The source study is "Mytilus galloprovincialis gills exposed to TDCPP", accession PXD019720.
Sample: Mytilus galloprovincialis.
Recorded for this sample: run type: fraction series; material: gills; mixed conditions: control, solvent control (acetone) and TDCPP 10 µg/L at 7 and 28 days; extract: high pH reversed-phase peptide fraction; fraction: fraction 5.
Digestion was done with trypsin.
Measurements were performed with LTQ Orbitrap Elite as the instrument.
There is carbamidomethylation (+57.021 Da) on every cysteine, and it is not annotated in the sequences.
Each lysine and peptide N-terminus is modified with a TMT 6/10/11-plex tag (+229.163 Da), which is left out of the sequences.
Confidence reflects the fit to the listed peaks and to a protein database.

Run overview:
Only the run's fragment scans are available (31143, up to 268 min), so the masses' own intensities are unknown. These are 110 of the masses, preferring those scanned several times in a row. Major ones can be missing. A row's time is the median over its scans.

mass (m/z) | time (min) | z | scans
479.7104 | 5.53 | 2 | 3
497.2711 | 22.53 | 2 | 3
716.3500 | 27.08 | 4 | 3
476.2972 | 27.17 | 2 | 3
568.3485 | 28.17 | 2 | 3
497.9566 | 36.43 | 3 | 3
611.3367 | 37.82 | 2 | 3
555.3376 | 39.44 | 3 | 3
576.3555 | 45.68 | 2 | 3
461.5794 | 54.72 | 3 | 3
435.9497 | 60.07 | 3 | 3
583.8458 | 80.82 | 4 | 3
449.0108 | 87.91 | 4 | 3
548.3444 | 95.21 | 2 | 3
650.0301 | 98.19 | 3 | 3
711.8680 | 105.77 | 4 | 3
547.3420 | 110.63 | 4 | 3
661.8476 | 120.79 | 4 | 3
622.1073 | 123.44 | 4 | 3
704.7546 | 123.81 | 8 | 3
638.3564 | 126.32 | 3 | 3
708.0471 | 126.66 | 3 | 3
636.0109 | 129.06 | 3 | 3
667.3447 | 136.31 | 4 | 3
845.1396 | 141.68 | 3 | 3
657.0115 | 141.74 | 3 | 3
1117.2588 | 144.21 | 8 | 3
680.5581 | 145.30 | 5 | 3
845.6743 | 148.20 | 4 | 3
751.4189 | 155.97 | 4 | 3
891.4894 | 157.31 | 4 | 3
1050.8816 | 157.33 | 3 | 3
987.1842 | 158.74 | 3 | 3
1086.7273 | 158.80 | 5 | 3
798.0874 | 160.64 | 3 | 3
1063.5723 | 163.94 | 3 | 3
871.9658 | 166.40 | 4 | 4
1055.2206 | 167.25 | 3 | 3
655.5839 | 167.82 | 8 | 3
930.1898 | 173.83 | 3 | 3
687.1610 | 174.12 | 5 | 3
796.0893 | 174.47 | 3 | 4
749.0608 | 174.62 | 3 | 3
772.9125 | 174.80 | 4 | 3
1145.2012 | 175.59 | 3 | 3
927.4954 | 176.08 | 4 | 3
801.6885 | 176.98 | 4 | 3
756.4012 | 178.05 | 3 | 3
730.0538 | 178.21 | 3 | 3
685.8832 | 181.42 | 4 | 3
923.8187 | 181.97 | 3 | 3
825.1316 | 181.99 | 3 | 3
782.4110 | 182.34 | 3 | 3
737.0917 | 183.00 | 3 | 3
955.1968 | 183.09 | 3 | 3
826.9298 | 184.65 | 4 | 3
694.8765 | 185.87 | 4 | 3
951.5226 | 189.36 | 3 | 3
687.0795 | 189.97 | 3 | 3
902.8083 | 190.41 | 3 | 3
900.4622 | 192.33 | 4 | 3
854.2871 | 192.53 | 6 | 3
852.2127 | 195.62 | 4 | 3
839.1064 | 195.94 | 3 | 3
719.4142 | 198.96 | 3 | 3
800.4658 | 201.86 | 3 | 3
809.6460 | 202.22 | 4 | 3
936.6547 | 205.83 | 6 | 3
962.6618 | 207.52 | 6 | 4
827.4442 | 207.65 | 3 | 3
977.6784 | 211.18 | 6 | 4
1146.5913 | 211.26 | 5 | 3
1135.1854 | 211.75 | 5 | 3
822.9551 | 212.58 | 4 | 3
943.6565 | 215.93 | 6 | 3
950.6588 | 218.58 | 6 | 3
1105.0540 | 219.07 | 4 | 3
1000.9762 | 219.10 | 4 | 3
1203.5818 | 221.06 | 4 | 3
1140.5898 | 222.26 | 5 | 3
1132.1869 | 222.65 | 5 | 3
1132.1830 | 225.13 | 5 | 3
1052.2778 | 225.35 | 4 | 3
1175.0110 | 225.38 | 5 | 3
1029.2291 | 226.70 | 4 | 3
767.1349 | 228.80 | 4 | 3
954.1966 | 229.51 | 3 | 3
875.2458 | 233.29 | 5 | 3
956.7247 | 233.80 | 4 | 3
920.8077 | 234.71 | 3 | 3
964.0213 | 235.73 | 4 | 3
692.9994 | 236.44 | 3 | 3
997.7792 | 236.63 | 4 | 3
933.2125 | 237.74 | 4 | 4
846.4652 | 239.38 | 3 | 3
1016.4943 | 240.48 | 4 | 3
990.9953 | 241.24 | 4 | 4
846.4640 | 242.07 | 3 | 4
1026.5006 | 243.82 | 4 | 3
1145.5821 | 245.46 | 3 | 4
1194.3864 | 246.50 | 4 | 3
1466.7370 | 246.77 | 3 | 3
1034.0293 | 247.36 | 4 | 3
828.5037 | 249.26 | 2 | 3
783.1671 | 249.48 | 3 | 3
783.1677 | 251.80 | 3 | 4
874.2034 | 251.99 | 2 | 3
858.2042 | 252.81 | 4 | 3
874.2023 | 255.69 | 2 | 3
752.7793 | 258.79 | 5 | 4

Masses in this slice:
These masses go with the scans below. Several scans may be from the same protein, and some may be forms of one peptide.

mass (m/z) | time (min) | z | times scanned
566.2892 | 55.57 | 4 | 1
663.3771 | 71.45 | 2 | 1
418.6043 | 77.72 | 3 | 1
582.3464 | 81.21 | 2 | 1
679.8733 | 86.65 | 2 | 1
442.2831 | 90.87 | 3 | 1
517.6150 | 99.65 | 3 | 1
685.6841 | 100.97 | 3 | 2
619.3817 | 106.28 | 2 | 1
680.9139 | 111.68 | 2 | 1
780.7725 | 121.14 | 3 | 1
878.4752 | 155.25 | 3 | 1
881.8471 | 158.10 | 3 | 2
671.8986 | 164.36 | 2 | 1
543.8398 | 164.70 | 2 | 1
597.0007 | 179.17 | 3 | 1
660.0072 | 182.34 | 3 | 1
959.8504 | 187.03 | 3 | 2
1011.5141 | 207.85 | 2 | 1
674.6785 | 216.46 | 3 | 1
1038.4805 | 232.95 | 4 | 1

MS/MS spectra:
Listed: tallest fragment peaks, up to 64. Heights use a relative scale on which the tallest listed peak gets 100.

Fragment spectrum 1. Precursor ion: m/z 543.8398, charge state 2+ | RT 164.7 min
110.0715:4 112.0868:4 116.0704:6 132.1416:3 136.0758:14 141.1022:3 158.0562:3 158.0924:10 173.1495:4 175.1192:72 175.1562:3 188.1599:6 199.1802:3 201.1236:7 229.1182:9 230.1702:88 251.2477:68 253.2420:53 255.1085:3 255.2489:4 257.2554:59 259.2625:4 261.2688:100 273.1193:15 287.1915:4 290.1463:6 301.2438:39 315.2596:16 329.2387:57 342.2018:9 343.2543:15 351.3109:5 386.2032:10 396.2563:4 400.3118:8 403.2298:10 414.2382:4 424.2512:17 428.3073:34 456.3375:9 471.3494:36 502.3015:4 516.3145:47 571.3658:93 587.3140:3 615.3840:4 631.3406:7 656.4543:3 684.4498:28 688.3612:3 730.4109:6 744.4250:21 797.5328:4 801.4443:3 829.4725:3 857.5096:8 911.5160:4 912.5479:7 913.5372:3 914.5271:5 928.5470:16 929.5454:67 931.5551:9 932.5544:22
Proposed sequence: ILDILDR, 0.95
From: CARD domain-containing protein (MGAL_10B048292, A0A8B6CSE0)
Matched peaks: imm R-NH3 = 112.09, y(1)-NH3 = 158.09, y(1) = 175.12, intact tag = 230.17, y(2)-NH3 = 273.12, y(2) = 290.15, a(1) = 315.26, int LDI = 342.20, b(1) = 343.25, y(3)-NH3 = 386.20, y(3) = 403.23, b(2) = 456.34, y(4) = 516.31, b(3) = 571.37, y(5) = 631.34, a(4) = 656.45, b(4) = 684.45, y(6) = 744.43, b(5) = 797.53

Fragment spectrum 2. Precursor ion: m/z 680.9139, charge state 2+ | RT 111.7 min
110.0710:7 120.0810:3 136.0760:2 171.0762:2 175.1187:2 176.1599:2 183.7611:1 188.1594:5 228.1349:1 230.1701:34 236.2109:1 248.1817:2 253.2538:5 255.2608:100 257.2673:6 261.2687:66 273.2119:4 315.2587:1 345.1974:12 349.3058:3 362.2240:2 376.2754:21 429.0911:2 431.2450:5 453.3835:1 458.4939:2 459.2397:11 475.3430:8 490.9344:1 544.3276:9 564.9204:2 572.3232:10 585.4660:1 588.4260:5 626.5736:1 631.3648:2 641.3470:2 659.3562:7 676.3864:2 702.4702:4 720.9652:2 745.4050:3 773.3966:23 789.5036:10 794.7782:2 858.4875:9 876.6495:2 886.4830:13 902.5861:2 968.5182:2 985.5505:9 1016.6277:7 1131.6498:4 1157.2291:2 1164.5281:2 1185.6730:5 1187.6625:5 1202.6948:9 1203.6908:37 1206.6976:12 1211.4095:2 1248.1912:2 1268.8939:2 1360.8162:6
Proposed sequence: DNLSNLVK, 0.99
From: Uncharacterized protein (MGAL_10B057091, A0A8B6FCV1)
Matched peaks: intact tag = 230.17, b(1) = 345.20, y(1) = 376.28, a(2) = 431.25, b(2) = 459.24, y(2) = 475.34, a(3) = 544.33, b(3) = 572.32, y(3) = 588.43, a(4) = 631.36, b(4)-H2O = 641.35, b(4) = 659.36, y(4) = 702.47, a(5) = 745.41, b(5) = 773.40, y(5) = 789.50, a(6) = 858.49, b(6) = 886.48, y(6) = 902.59, b(7)-NH3 = 968.52, b(7) = 985.55, y(7) = 1016.63, precursor = 1360.82

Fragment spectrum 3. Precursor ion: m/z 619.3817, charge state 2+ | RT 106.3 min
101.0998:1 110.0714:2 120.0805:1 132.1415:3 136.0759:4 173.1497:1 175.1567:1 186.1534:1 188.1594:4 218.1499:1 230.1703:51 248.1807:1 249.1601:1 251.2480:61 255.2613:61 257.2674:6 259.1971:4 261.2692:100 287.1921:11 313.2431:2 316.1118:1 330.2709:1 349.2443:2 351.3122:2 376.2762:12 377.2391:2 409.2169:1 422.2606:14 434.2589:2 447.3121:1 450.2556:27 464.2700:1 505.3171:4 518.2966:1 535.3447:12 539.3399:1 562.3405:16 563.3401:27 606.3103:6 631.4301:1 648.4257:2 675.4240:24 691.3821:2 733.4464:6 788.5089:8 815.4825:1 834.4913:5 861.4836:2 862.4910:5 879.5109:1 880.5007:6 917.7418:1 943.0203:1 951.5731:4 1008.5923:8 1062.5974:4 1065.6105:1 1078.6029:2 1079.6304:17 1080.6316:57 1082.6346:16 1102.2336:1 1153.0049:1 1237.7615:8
Proposed sequence: GYILGEK, 0.85
From: glutathione transferase (MGAL_10B017881, A0A8B6DSG8)
Matched peaks: imm Y = 136.08, intact tag = 230.17, a(1) = 259.20, b(1) = 287.19, y(1) = 376.28, a(2) = 422.26, b(2) = 450.26, y(2) = 505.32, a(3) = 535.34, y(3) = 562.34, b(3) = 563.34, y(4) = 675.42, b(5) = 733.45, y(5) = 788.51, a(6) = 834.49, b(6) = 862.49, y(6) = 951.57, precursor = 1237.76

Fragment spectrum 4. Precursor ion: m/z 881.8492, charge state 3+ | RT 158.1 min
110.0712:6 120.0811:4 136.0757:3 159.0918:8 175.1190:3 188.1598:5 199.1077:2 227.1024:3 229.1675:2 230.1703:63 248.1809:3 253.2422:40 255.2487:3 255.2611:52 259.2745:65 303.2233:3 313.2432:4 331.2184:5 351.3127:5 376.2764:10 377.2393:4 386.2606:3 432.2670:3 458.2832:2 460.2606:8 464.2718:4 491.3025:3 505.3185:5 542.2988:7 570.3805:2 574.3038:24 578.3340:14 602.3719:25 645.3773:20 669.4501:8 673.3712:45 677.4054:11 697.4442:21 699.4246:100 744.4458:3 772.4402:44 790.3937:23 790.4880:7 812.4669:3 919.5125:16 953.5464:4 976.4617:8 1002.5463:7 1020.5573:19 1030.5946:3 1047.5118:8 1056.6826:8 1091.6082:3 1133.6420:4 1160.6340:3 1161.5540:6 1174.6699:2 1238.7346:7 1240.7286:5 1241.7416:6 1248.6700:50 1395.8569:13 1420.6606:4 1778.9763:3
Proposed sequence: TENVVFTLDPELKPPKE, 0.99
From: DUF1330 domain-containing protein (MGAL_10B028716, A0A8B6EC95)
Matched peaks: imm F = 120.08, int PE-CO = 199.11, int PE = 227.10, intact tag = 230.17, a(1) = 303.22, b(1) = 331.22, a(2) = 432.27, b(2) = 460.26, y(2) = 505.32, b(3) = 574.30, y(3) = 602.37, a(4) = 645.38, b(4) = 673.37, int PELK = 697.44, y(4) = 699.42, a(5) = 744.45, b(5) = 772.44, b(6) = 919.51, b(7)-H2O = 1002.55, b(7) = 1020.56, y(5) = 1056.68, b(8) = 1133.64, b(9) = 1248.67, y(8) = 1395.86

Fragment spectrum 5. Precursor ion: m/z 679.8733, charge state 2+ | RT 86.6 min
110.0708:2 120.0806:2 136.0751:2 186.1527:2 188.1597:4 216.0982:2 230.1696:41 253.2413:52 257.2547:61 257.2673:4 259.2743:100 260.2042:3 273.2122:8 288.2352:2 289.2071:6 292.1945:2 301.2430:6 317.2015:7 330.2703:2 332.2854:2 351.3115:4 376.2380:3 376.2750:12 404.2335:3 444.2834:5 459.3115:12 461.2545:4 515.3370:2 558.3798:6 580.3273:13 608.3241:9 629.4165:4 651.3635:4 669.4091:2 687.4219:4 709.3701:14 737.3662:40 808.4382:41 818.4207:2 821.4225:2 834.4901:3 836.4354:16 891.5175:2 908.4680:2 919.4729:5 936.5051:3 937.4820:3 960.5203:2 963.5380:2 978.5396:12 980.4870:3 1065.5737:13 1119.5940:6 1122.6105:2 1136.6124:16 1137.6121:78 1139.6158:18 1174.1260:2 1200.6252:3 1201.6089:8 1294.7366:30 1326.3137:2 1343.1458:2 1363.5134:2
Proposed sequence: SSGFEVM(+15.99)K, 0.90
From: Phenylalanyl-tRNA synthetase beta chain (MGAL_10B012203, A0A8B6DZJ3)
Matched peaks: imm F = 120.08, intact tag = 230.17, a(1) = 289.21, b(1) = 317.20, a(2) = 376.24, y(1) = 376.28, b(2) = 404.23, y(2)-CH4SO = 459.31, b(3) = 461.25, y(3)-CH4SO = 558.38, a(4) = 580.33, b(4) = 608.32, y(4)-CH4SO = 687.42, a(5) = 709.37, b(5) = 737.37, a(6) = 808.44, b(6)-H2O = 818.42, y(5)-CH4SO = 834.49, b(6) = 836.44, y(6)-CH4SO = 891.52, b(7)-CH4SO = 919.47, y(7)-CH4SO = 978.54

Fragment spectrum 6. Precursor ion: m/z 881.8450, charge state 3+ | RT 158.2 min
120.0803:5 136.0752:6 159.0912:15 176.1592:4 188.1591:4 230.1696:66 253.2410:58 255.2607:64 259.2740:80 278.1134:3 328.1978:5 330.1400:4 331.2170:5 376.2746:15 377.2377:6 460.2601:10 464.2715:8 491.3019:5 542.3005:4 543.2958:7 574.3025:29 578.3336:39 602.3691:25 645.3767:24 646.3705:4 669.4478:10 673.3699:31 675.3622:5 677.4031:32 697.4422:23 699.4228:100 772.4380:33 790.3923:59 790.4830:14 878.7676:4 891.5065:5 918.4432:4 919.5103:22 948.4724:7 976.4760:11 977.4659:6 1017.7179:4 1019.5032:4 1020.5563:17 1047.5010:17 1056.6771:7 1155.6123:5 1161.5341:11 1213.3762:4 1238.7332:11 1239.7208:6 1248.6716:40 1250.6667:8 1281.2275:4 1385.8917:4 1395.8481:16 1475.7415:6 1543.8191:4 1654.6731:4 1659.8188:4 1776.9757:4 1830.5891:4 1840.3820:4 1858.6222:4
The same precursor as scan 4 and at about the same time. Shared peaks include that scan's b(5), b(6), b(7), b(9), y(3), y(4), y(5) and y(8).
Proposed sequence: TENVVFTLDPELKPPKE, 0.99
From: DUF1330 domain-containing protein (MGAL_10B028716, A0A8B6EC95)
Matched peaks: imm F = 120.08, intact tag = 230.17, b(1) = 331.22, b(2) = 460.26, b(3) = 574.30, y(3) = 602.37, a(4) = 645.38, b(4) = 673.37, int PELK = 697.44, y(4) = 699.42, b(5) = 772.44, a(6) = 891.51, b(6) = 919.51, b(7) = 1020.56, y(5) = 1056.68, b(16)-H2O(2+) = 1239.72, b(9) = 1248.67, y(8) = 1395.85

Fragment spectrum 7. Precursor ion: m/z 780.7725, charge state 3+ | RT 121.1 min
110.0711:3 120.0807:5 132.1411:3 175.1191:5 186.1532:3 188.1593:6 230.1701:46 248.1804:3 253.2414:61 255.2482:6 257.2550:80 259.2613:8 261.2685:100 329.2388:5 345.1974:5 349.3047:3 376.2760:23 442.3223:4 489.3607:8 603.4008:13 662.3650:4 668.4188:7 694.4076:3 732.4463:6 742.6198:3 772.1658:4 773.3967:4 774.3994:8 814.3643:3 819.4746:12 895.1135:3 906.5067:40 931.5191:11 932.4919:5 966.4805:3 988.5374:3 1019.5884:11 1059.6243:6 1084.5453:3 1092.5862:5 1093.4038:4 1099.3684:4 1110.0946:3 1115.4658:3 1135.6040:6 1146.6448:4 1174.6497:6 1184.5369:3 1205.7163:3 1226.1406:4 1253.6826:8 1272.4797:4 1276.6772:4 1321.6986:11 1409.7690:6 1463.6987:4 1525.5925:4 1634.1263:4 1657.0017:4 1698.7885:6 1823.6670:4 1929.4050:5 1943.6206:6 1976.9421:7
Proposed sequence: DNKDGVSFISSENLK, 0.99
From: BTB/POZ domain-containing protein 3/6 (MGAL_10B055409, A0A8B6BUM8)
Matched peaks: imm F = 120.08, intact tag = 230.17, b(1) = 345.20, y(1) = 376.28, y(2) = 489.36, y(3) = 603.40, y(4) = 732.45, y(5) = 819.47, y(6) = 906.51, b(4) = 931.52, b(5) = 988.54, y(7) = 1019.59, a(7) = 1146.64, b(7) = 1174.65, y(9) = 1253.68, b(8) = 1321.70, y(11) = 1409.77

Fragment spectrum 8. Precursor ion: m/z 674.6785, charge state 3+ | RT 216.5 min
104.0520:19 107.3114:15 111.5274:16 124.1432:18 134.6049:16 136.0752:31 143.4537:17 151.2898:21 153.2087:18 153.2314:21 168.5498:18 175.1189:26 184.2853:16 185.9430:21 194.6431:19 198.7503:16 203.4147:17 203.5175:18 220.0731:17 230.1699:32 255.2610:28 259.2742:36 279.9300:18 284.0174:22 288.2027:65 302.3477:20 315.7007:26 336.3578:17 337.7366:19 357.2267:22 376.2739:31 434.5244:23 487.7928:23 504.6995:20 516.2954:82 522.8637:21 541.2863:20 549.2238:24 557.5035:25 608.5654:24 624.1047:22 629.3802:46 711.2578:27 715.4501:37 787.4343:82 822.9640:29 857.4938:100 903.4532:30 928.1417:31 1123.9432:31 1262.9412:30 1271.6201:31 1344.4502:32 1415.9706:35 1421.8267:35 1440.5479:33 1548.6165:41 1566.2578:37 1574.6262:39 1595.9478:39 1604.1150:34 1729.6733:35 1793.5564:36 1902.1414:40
Proposed sequence: QASILDMMNSAVEDLR, 0.45; alternatively QASILDMMNSAVEDIR, 0.45
From: glutathione transferase (MGAL_10B017881, A0A8B6DSG8)
Matched peaks for the first candidate: imm M = 104.05, y(1) = 175.12, intact tag = 230.17, y(2) = 288.20, b(3) = 516.30, b(4) = 629.38, b(6) = 857.49, y(8) = 903.45

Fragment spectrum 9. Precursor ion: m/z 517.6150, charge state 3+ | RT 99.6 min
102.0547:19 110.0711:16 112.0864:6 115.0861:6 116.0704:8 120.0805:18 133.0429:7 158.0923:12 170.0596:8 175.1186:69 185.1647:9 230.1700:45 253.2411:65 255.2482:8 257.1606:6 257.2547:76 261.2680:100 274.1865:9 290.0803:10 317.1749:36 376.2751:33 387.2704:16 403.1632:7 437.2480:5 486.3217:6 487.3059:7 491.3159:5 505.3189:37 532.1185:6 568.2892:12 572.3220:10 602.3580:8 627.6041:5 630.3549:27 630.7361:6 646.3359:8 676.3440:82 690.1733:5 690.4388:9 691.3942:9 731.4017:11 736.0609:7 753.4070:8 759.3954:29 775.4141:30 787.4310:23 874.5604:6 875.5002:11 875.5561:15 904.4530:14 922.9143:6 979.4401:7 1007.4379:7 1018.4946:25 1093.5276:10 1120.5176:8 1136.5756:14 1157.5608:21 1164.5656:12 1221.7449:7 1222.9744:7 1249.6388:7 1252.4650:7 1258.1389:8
Proposed sequence: FRNEVCELVR, 0.99
From: DUF1330 domain-containing protein (MGAL_10B028716, A0A8B6EC95)
Matched peaks: imm E = 102.05, imm R-NH3 = 112.09, imm F = 120.08, imm C(cam) = 133.04, y(1)-NH3 = 158.09, y(1) = 175.12, intact tag = 230.17, y(2)-NH3 = 257.16, y(2) = 274.19, y(3) = 387.27, int CEL = 403.16, b(3)-NH3 = 630.35, y(5) = 676.34, b(4)-NH3 = 759.40, y(6) = 775.41, b(5) = 875.50, y(7) = 904.45, y(8) = 1018.49, a(7) = 1136.58, y(9)-NH3 = 1157.56, b(7) = 1164.57

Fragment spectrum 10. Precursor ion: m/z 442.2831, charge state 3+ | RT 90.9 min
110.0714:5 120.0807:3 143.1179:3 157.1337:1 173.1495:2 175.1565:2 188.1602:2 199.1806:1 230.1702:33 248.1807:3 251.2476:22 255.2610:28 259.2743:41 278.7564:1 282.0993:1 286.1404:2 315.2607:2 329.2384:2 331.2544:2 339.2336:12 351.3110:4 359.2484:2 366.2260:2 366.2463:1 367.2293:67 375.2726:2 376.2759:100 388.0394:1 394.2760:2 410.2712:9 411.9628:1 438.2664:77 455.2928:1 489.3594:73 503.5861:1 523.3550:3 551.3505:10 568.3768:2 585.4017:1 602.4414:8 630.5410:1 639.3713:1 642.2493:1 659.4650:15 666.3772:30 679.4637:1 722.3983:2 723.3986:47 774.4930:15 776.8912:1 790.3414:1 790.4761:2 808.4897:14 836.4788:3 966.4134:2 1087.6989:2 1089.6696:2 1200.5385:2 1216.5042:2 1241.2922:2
Proposed sequence: HAIDGLIK, 0.99
From: Solute carrier family 25 (Mitochondrial dicarboxylate transporter), member 10 (MGAL_10B061948, A0A8B6BRX3)
Matched peaks: imm H = 110.07, intact tag = 230.17, int IDG = 286.14, a(1) = 339.23, y(1)-NH3 = 359.25, b(1) = 367.23, y(1) = 376.28, a(2) = 410.27, b(2) = 438.27, y(2) = 489.36, a(3) = 523.36, b(3) = 551.35, y(3) = 602.44, y(4) = 659.47, b(4) = 666.38, b(5) = 723.40, y(5) = 774.49, a(6) = 808.49, b(6) = 836.48

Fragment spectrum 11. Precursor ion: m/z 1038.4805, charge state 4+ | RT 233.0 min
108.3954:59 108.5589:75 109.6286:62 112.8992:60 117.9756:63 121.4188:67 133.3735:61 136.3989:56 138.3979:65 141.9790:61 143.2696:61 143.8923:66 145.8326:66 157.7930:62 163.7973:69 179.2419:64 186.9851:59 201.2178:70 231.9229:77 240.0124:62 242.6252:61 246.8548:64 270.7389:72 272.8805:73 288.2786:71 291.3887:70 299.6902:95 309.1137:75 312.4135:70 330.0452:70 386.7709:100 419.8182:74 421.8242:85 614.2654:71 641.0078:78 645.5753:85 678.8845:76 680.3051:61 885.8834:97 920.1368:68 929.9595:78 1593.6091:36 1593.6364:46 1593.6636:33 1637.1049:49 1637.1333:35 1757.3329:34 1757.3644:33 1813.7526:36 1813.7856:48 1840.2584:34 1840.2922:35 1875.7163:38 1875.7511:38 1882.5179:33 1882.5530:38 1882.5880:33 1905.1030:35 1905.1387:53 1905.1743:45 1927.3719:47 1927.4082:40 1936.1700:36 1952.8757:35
Proposed sequence: unknown

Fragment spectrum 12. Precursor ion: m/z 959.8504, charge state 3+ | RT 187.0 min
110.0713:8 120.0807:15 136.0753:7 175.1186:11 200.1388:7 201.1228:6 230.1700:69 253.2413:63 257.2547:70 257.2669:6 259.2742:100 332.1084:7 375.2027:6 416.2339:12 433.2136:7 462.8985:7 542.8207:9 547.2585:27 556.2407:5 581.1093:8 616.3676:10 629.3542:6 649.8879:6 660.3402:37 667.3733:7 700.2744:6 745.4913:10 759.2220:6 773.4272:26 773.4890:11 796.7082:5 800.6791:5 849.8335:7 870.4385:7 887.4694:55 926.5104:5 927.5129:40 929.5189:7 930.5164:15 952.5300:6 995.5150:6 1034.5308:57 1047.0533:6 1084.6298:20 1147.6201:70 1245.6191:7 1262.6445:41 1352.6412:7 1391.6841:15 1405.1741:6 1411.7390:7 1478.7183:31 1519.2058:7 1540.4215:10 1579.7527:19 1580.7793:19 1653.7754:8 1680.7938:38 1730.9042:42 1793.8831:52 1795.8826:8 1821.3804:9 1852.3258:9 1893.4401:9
Proposed sequence: GEKPVDLTTSEDLFNLLGGSGNR, 0.99
From: Ankyrin repeat domain-containing protein 40 (MGAL_10B088505, A0A8B6DCT4)
Matched peaks: imm F = 120.08, y(1) = 175.12, intact tag = 230.17, int SED = 332.11, int LFN = 375.20, b(2) = 416.23, y(4) = 433.21, b(6)(2+) = 542.82, y(6) = 547.26, b(8)(2+) = 649.89, y(7) = 660.34, a(3) = 745.49, y(8) = 773.43, b(3) = 773.49, y(9)-NH3 = 870.44, y(9) = 887.47, y(10) = 1034.53, b(6) = 1084.63, y(11) = 1147.62, y(12)-NH3 = 1245.62, y(12) = 1262.64, y(13) = 1391.68, y(14) = 1478.72, y(15) = 1579.75, y(16) = 1680.79, b(12) = 1730.90, y(17) = 1793.88

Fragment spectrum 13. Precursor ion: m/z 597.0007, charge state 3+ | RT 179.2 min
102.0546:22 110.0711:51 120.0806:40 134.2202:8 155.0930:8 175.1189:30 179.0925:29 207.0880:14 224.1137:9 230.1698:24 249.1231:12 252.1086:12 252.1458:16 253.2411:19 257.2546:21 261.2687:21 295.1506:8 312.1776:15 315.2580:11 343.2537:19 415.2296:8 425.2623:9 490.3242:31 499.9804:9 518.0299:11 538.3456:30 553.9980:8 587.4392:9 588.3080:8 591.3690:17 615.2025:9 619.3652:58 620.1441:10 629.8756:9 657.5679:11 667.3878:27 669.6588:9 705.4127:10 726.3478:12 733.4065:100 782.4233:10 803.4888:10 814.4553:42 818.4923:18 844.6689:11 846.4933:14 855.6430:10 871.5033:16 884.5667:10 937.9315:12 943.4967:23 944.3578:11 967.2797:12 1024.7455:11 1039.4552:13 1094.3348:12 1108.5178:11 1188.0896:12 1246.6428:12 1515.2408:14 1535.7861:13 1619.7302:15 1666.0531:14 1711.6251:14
Proposed sequence: IFENLEFEIIHR, 0.99
From: N-acetyltransferase domain-containing protein (MGAL_10B086993, A0A8B6BNE0)
Matched peaks: imm E = 102.05, imm H = 110.07, imm F = 120.08, y(1) = 175.12, intact tag = 230.17, y(2)-NH3 = 295.15, y(2) = 312.18, a(1) = 315.26, b(1) = 343.25, y(3) = 425.26, b(2) = 490.32, y(4) = 538.35, a(3) = 591.37, b(3) = 619.37, y(5) = 667.39, a(4) = 705.41, b(4) = 733.41, y(6) = 814.46, a(5) = 818.49, b(5) = 846.49, y(7) = 943.50

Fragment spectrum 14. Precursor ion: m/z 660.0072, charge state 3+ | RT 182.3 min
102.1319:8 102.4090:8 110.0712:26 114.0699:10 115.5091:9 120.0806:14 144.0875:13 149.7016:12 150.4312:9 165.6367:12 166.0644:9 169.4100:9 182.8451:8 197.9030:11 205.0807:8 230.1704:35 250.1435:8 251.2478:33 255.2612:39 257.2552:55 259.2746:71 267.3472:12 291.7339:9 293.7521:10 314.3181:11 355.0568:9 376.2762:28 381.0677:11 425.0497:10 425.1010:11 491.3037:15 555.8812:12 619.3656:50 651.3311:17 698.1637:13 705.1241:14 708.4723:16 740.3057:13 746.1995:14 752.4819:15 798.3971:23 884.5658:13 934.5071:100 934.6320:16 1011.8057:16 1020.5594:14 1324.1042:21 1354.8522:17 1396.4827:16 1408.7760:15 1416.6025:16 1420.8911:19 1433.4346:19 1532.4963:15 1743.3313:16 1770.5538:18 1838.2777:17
Proposed sequence: LFEISDVM(+15.99)FCDK, 0.99
From: Phenylalanyl-tRNA synthetase beta chain (MGAL_10B012203, A0A8B6DZJ3)
Matched peaks: imm F = 120.08, intact tag = 230.17, y(1) = 376.28, y(2) = 491.30, b(3) = 619.37, y(3) = 651.33, y(4) = 798.40, b(6) = 934.51

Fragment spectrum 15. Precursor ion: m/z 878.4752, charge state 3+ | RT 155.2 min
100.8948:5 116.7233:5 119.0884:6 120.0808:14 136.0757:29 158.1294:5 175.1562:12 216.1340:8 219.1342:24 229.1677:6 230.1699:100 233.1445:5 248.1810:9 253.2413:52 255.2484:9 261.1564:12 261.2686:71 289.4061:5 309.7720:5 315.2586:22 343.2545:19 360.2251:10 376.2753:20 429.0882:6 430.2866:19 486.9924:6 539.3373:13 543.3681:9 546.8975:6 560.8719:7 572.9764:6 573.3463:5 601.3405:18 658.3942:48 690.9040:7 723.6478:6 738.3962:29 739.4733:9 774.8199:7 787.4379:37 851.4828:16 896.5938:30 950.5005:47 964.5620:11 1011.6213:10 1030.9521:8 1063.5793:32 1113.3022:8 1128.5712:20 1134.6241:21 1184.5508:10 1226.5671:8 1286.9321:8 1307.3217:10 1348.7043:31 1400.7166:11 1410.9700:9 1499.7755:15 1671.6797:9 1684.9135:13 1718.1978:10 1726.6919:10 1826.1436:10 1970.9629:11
Proposed sequence: ISIDEYLAVDNCDKYK, 0.99
From: Uncharacterized protein (MGAL_10B044265, A0A8B6BHE2)
Matched peaks: imm Y = 136.08, intact tag = 230.17, a(1) = 315.26, b(1) = 343.25, y(1) = 376.28, b(2) = 430.29, y(2) = 539.34, b(3) = 543.37, b(4) = 658.39, b(5) = 787.44, y(3) = 896.59, b(6) = 950.50, y(4) = 1011.62, b(7) = 1063.58, b(8) = 1134.62, b(10) = 1348.70, y(7) = 1400.72, y(8) = 1499.78

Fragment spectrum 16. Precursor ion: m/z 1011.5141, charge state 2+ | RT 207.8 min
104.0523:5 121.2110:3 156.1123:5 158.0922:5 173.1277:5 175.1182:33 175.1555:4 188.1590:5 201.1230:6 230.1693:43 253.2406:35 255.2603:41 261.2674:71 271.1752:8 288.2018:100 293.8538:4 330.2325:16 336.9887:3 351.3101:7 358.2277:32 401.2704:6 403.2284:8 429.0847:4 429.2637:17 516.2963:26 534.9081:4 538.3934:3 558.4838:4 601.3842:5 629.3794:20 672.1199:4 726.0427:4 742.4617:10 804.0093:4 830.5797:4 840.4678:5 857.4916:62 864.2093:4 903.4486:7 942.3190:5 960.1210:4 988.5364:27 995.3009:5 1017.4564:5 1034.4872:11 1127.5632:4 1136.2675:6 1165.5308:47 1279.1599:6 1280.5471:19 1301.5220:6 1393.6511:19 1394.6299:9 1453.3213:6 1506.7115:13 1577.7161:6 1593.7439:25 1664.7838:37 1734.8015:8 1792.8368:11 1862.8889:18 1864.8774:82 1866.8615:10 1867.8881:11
Proposed sequence: QASILDMMNSAVEDLR, 0.50; alternatively QASILDMMNSAVEDIR, 0.50
From: glutathione transferase (MGAL_10B017881, A0A8B6DSG8)
Matched peaks for the first candidate: imm M = 104.05, y(1)-NH3 = 158.09, int SI-CO = 173.13, y(1) = 175.12, int SI = 201.12, intact tag = 230.17, y(2)-NH3 = 271.18, y(2) = 288.20, a(1) = 330.23, b(1) = 358.23, a(2) = 401.27, y(3) = 403.23, b(2) = 429.26, b(3) = 516.30, a(4) = 601.38, b(4) = 629.38, b(5) = 742.46, b(6)-NH3 = 840.47, b(6) = 857.49, y(8) = 903.45, b(7) = 988.54, y(9)-NH3 = 1017.46, y(9) = 1034.49, y(10) = 1165.53, y(11) = 1280.55, y(12) = 1393.65, y(13) = 1506.71, y(14) = 1593.74, y(15) = 1664.78, b(14) = 1734.80

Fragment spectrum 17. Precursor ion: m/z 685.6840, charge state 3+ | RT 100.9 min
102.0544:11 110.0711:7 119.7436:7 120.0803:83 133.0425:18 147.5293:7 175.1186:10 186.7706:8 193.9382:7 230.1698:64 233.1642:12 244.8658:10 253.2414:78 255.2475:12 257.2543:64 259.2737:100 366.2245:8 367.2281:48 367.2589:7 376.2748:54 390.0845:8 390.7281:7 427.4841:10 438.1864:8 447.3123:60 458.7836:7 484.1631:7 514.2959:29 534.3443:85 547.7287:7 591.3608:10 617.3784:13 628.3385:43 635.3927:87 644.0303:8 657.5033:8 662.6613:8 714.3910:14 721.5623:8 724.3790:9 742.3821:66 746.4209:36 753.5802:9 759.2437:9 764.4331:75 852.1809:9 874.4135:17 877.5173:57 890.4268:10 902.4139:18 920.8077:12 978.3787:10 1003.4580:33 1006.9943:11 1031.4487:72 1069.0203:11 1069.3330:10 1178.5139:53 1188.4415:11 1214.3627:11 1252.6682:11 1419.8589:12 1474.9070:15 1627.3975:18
Proposed sequence: HFNNCEFLETSAK, 0.99
From: small monomeric GTPase (MGAL_10B039027, A0A8B6HJD2)
Matched peaks: imm E = 102.05, imm H = 110.07, imm F = 120.08, imm C(cam) = 133.04, intact tag = 230.17, b(1) = 367.23, y(1) = 376.27, y(2) = 447.31, b(2) = 514.30, y(3) = 534.34, y(4)-H2O = 617.38, b(3) = 628.34, y(4) = 635.39, a(4) = 714.39, b(4) = 742.38, y(5)-H2O = 746.42, y(5) = 764.43, a(5) = 874.41, y(6) = 877.52, b(5) = 902.41, a(6) = 1003.46, b(6) = 1031.45, b(7) = 1178.51

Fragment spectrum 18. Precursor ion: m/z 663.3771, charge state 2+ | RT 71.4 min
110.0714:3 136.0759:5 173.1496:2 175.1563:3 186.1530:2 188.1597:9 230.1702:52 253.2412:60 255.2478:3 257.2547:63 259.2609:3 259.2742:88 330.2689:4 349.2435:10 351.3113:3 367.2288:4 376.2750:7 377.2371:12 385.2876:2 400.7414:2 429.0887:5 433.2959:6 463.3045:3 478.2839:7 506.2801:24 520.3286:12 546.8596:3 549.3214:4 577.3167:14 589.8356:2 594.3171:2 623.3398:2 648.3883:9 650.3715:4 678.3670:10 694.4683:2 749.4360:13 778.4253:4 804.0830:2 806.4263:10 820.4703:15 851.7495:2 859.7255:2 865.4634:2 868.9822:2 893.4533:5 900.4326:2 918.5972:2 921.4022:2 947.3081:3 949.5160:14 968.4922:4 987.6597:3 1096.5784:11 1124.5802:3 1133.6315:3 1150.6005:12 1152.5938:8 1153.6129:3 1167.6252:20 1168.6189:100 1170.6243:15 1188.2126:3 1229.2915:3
Proposed sequence: FEATQSGK, 0.99
From: BTB/POZ domain-containing protein 3/6 (MGAL_10B055409, A0A8B6BUM8)
Matched peaks: intact tag = 230.17, a(1) = 349.24, y(1) = 376.28, b(1) = 377.24, y(2) = 433.30, a(2) = 478.28, b(2) = 506.28, y(3) = 520.33, a(3) = 549.32, b(3) = 577.32, y(4) = 648.39, a(4) = 650.37, b(4) = 678.37, y(5) = 749.44, a(5) = 778.43, b(5) = 806.43, y(6) = 820.47, a(6) = 865.46, b(6) = 893.45, y(7) = 949.52

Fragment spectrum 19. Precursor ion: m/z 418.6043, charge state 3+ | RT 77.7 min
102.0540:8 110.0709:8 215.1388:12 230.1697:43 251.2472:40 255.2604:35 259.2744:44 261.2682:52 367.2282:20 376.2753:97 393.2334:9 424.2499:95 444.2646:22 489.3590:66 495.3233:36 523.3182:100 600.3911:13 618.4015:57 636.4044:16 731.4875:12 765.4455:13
Proposed sequence: HGVLEIK, 0.99
From: CARD domain-containing protein (MGAL_10B048292, A0A8B6CSE0)
Matched peaks: imm E = 102.05, imm H = 110.07, intact tag = 230.17, b(1) = 367.23, y(1) = 376.28, b(2) = 424.25, y(2) = 489.36, a(3) = 495.32, b(3) = 523.32, y(3)-H2O = 600.39, y(3) = 618.40, b(4) = 636.40, y(4) = 731.49, b(5) = 765.45

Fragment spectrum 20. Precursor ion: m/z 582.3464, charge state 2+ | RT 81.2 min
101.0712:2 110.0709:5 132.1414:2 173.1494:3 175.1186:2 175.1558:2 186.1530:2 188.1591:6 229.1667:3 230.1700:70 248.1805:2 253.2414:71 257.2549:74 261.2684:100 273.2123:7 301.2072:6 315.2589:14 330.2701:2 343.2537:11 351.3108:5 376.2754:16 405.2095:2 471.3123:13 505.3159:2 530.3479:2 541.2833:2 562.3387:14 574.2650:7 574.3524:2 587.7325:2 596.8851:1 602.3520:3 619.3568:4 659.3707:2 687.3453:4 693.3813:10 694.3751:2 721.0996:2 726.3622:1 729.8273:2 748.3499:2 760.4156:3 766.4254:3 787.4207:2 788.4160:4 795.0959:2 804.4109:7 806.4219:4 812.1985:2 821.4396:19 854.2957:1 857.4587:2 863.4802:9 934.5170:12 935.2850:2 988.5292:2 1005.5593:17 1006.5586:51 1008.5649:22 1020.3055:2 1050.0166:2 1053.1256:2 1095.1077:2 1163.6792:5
Proposed sequence: APFGGEK, 0.90
From: Ubiquitin carboxyl-terminal hydrolase (MGAL_10B002486, A0A8B6DLY5)
Matched peaks: intact tag = 230.17, a(1) = 273.21, b(1) = 301.21, y(1) = 376.28, y(2) = 505.32, y(3) = 562.34, a(4) = 574.35, b(4) = 602.35, y(4) = 619.36, b(5) = 659.37, a(6) = 760.42, y(5) = 766.43, b(6) = 788.42, y(6) = 863.48, precursor = 1163.68

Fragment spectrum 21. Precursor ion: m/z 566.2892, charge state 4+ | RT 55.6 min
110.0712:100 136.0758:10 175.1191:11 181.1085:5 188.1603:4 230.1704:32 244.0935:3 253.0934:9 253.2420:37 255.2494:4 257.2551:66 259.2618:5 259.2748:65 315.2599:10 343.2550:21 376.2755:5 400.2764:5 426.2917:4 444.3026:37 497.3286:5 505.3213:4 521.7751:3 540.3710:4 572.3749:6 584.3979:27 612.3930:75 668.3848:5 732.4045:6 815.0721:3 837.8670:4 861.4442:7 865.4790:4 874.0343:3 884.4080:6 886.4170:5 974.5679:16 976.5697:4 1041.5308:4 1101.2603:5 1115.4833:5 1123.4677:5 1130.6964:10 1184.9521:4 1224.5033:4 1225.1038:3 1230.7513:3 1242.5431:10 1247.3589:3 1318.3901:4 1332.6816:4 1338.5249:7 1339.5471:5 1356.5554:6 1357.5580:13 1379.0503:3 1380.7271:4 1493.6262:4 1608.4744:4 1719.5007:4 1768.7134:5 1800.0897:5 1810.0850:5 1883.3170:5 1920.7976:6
Proposed sequence: ITPAHDQNDYECGKR, 0.90
From: valine--tRNA ligase (MGAL_10B045421, A0A8B6H0F3)
Matched peaks: imm H = 110.07, imm Y = 136.08, y(1) = 175.12, intact tag = 230.17, a(1) = 315.26, b(1) = 343.26, b(2)-H2O = 426.29, b(2) = 444.30, y(3)-NH3 = 572.37, a(4) = 584.40, b(4) = 612.39, y(4)-NH3 = 732.40, y(5)-NH3 = 861.44, y(6) = 1041.53

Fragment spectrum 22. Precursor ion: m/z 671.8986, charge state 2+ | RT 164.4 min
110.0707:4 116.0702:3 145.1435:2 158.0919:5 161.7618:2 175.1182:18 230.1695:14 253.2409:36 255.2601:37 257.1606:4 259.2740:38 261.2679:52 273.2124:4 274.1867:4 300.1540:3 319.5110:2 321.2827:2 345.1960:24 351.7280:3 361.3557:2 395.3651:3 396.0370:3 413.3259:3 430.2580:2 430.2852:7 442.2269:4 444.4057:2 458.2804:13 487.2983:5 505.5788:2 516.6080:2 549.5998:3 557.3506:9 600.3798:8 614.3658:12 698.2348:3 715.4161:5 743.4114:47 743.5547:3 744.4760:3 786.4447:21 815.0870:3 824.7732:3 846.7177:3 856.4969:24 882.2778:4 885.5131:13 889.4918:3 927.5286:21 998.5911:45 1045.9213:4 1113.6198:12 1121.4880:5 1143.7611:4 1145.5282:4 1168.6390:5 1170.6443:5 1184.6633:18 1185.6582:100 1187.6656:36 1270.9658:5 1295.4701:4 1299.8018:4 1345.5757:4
Proposed sequence: DLVGELAAAVR, 0.99
From: alpha-L-fucosidase (MGAL_10B017145, A0A8B6GG04)
Matched peaks: y(1)-NH3 = 158.09, y(1) = 175.12, intact tag = 230.17, y(2)-NH3 = 257.16, y(2) = 274.19, int GEL = 300.15, b(1) = 345.20, a(2) = 430.29, b(2) = 458.28, y(5) = 487.30, b(3) = 557.35, y(6) = 600.38, b(4) = 614.37, a(5) = 715.42, b(5) = 743.41, y(8) = 786.44, b(6) = 856.50, y(9) = 885.51, b(7) = 927.53

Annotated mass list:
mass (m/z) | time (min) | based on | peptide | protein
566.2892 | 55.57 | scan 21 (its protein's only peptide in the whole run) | ITPAHDQNDYECGKR | valine--tRNA ligase (A0A8B6H0F3) (rests on one peptide)
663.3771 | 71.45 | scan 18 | FEATQSGK | BTB/POZ domain-containing protein 3/6 (A0A8B6BUM8)
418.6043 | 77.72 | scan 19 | HGVLEIK | CARD domain-containing protein (A0A8B6CSE0)
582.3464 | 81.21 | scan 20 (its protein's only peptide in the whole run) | APFGGEK | Ubiquitin carboxyl-terminal hydrolase (A0A8B6DLY5) (rests on one peptide)
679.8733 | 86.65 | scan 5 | SSGFEVM(+15.99)K | Phenylalanyl-tRNA synthetase beta chain (A0A8B6DZJ3)
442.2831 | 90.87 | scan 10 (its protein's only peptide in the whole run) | HAIDGLIK | Solute carrier family 25 (Mitochondrial dicarboxylate transporter), member 10 (A0A8B6BRX3) (rests on one peptide)
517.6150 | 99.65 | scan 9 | FRNEVCELVR | DUF1330 domain-containing protein (A0A8B6EC95)
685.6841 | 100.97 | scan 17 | HFNNCEFLETSAK | small monomeric GTPase (A0A8B6HJD2)
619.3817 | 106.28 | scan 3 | GYILGEK | glutathione transferase (A0A8B6DSG8)
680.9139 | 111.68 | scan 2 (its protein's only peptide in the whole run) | DNLSNLVK | Uncharacterized protein (A0A8B6FCV1) (rests on one peptide)
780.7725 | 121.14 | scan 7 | DNKDGVSFISSENLK | BTB/POZ domain-containing protein 3/6 (A0A8B6BUM8)
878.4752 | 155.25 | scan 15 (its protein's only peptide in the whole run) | ISIDEYLAVDNCDKYK | Uncharacterized protein (A0A8B6BHE2) (rests on one peptide)
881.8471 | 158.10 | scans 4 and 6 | TENVVFTLDPELKPPKE | DUF1330 domain-containing protein (A0A8B6EC95)
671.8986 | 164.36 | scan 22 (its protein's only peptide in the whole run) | DLVGELAAAVR | alpha-L-fucosidase (A0A8B6GG04) (rests on one peptide)
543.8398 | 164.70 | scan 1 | ILDILDR | CARD domain-containing protein (A0A8B6CSE0)
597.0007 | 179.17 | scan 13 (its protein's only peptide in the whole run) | IFENLEFEIIHR | N-acetyltransferase domain-containing protein (A0A8B6BNE0) (rests on one peptide)
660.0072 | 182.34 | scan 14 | LFEISDVM(+15.99)FCDK | Phenylalanyl-tRNA synthetase beta chain (A0A8B6DZJ3)
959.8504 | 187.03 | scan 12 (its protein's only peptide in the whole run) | GEKPVDLTTSEDLFNLLGGSGNR | Ankyrin repeat domain-containing protein 40 (A0A8B6DCT4) (rests on one peptide)
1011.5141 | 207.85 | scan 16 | QASILDMMNSAVEDLR (I or L uncertain) | glutathione transferase (A0A8B6DSG8)
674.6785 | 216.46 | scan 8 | QASILDMMNSAVEDLR (I or L uncertain) | glutathione transferase (A0A8B6DSG8)
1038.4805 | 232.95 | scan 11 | not assigned | -

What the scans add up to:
- Scans 1 and 19: 2 peptides of CARD domain-containing protein (MGAL_10B048292, A0A8B6CSE0). These scans cover residues 56-62 and 119-125 of its 196 residues.
- Scans 3, 8 and 16: 2 peptides of glutathione transferase (MGAL_10B017881, A0A8B6DSG8). These scans cover residues 85-100 and 138-144 of its 206 residues.
- Scans 4, 6 and 9: 2 peptides of DUF1330 domain-containing protein (MGAL_10B028716, A0A8B6EC95). These scans cover residues 51-60 and 235-251 of its 251 residues.
- Scans 5 and 14: 2 peptides of Phenylalanyl-tRNA synthetase beta chain (MGAL_10B012203, A0A8B6DZJ3). These scans cover residues 194-205 and 225-232 of its 309 residues.
- Scans 7 and 18: 2 peptides of BTB/POZ domain-containing protein 3/6 (MGAL_10B055409, A0A8B6BUM8). These scans cover residues 402-409 and 414-428 of its 551 residues.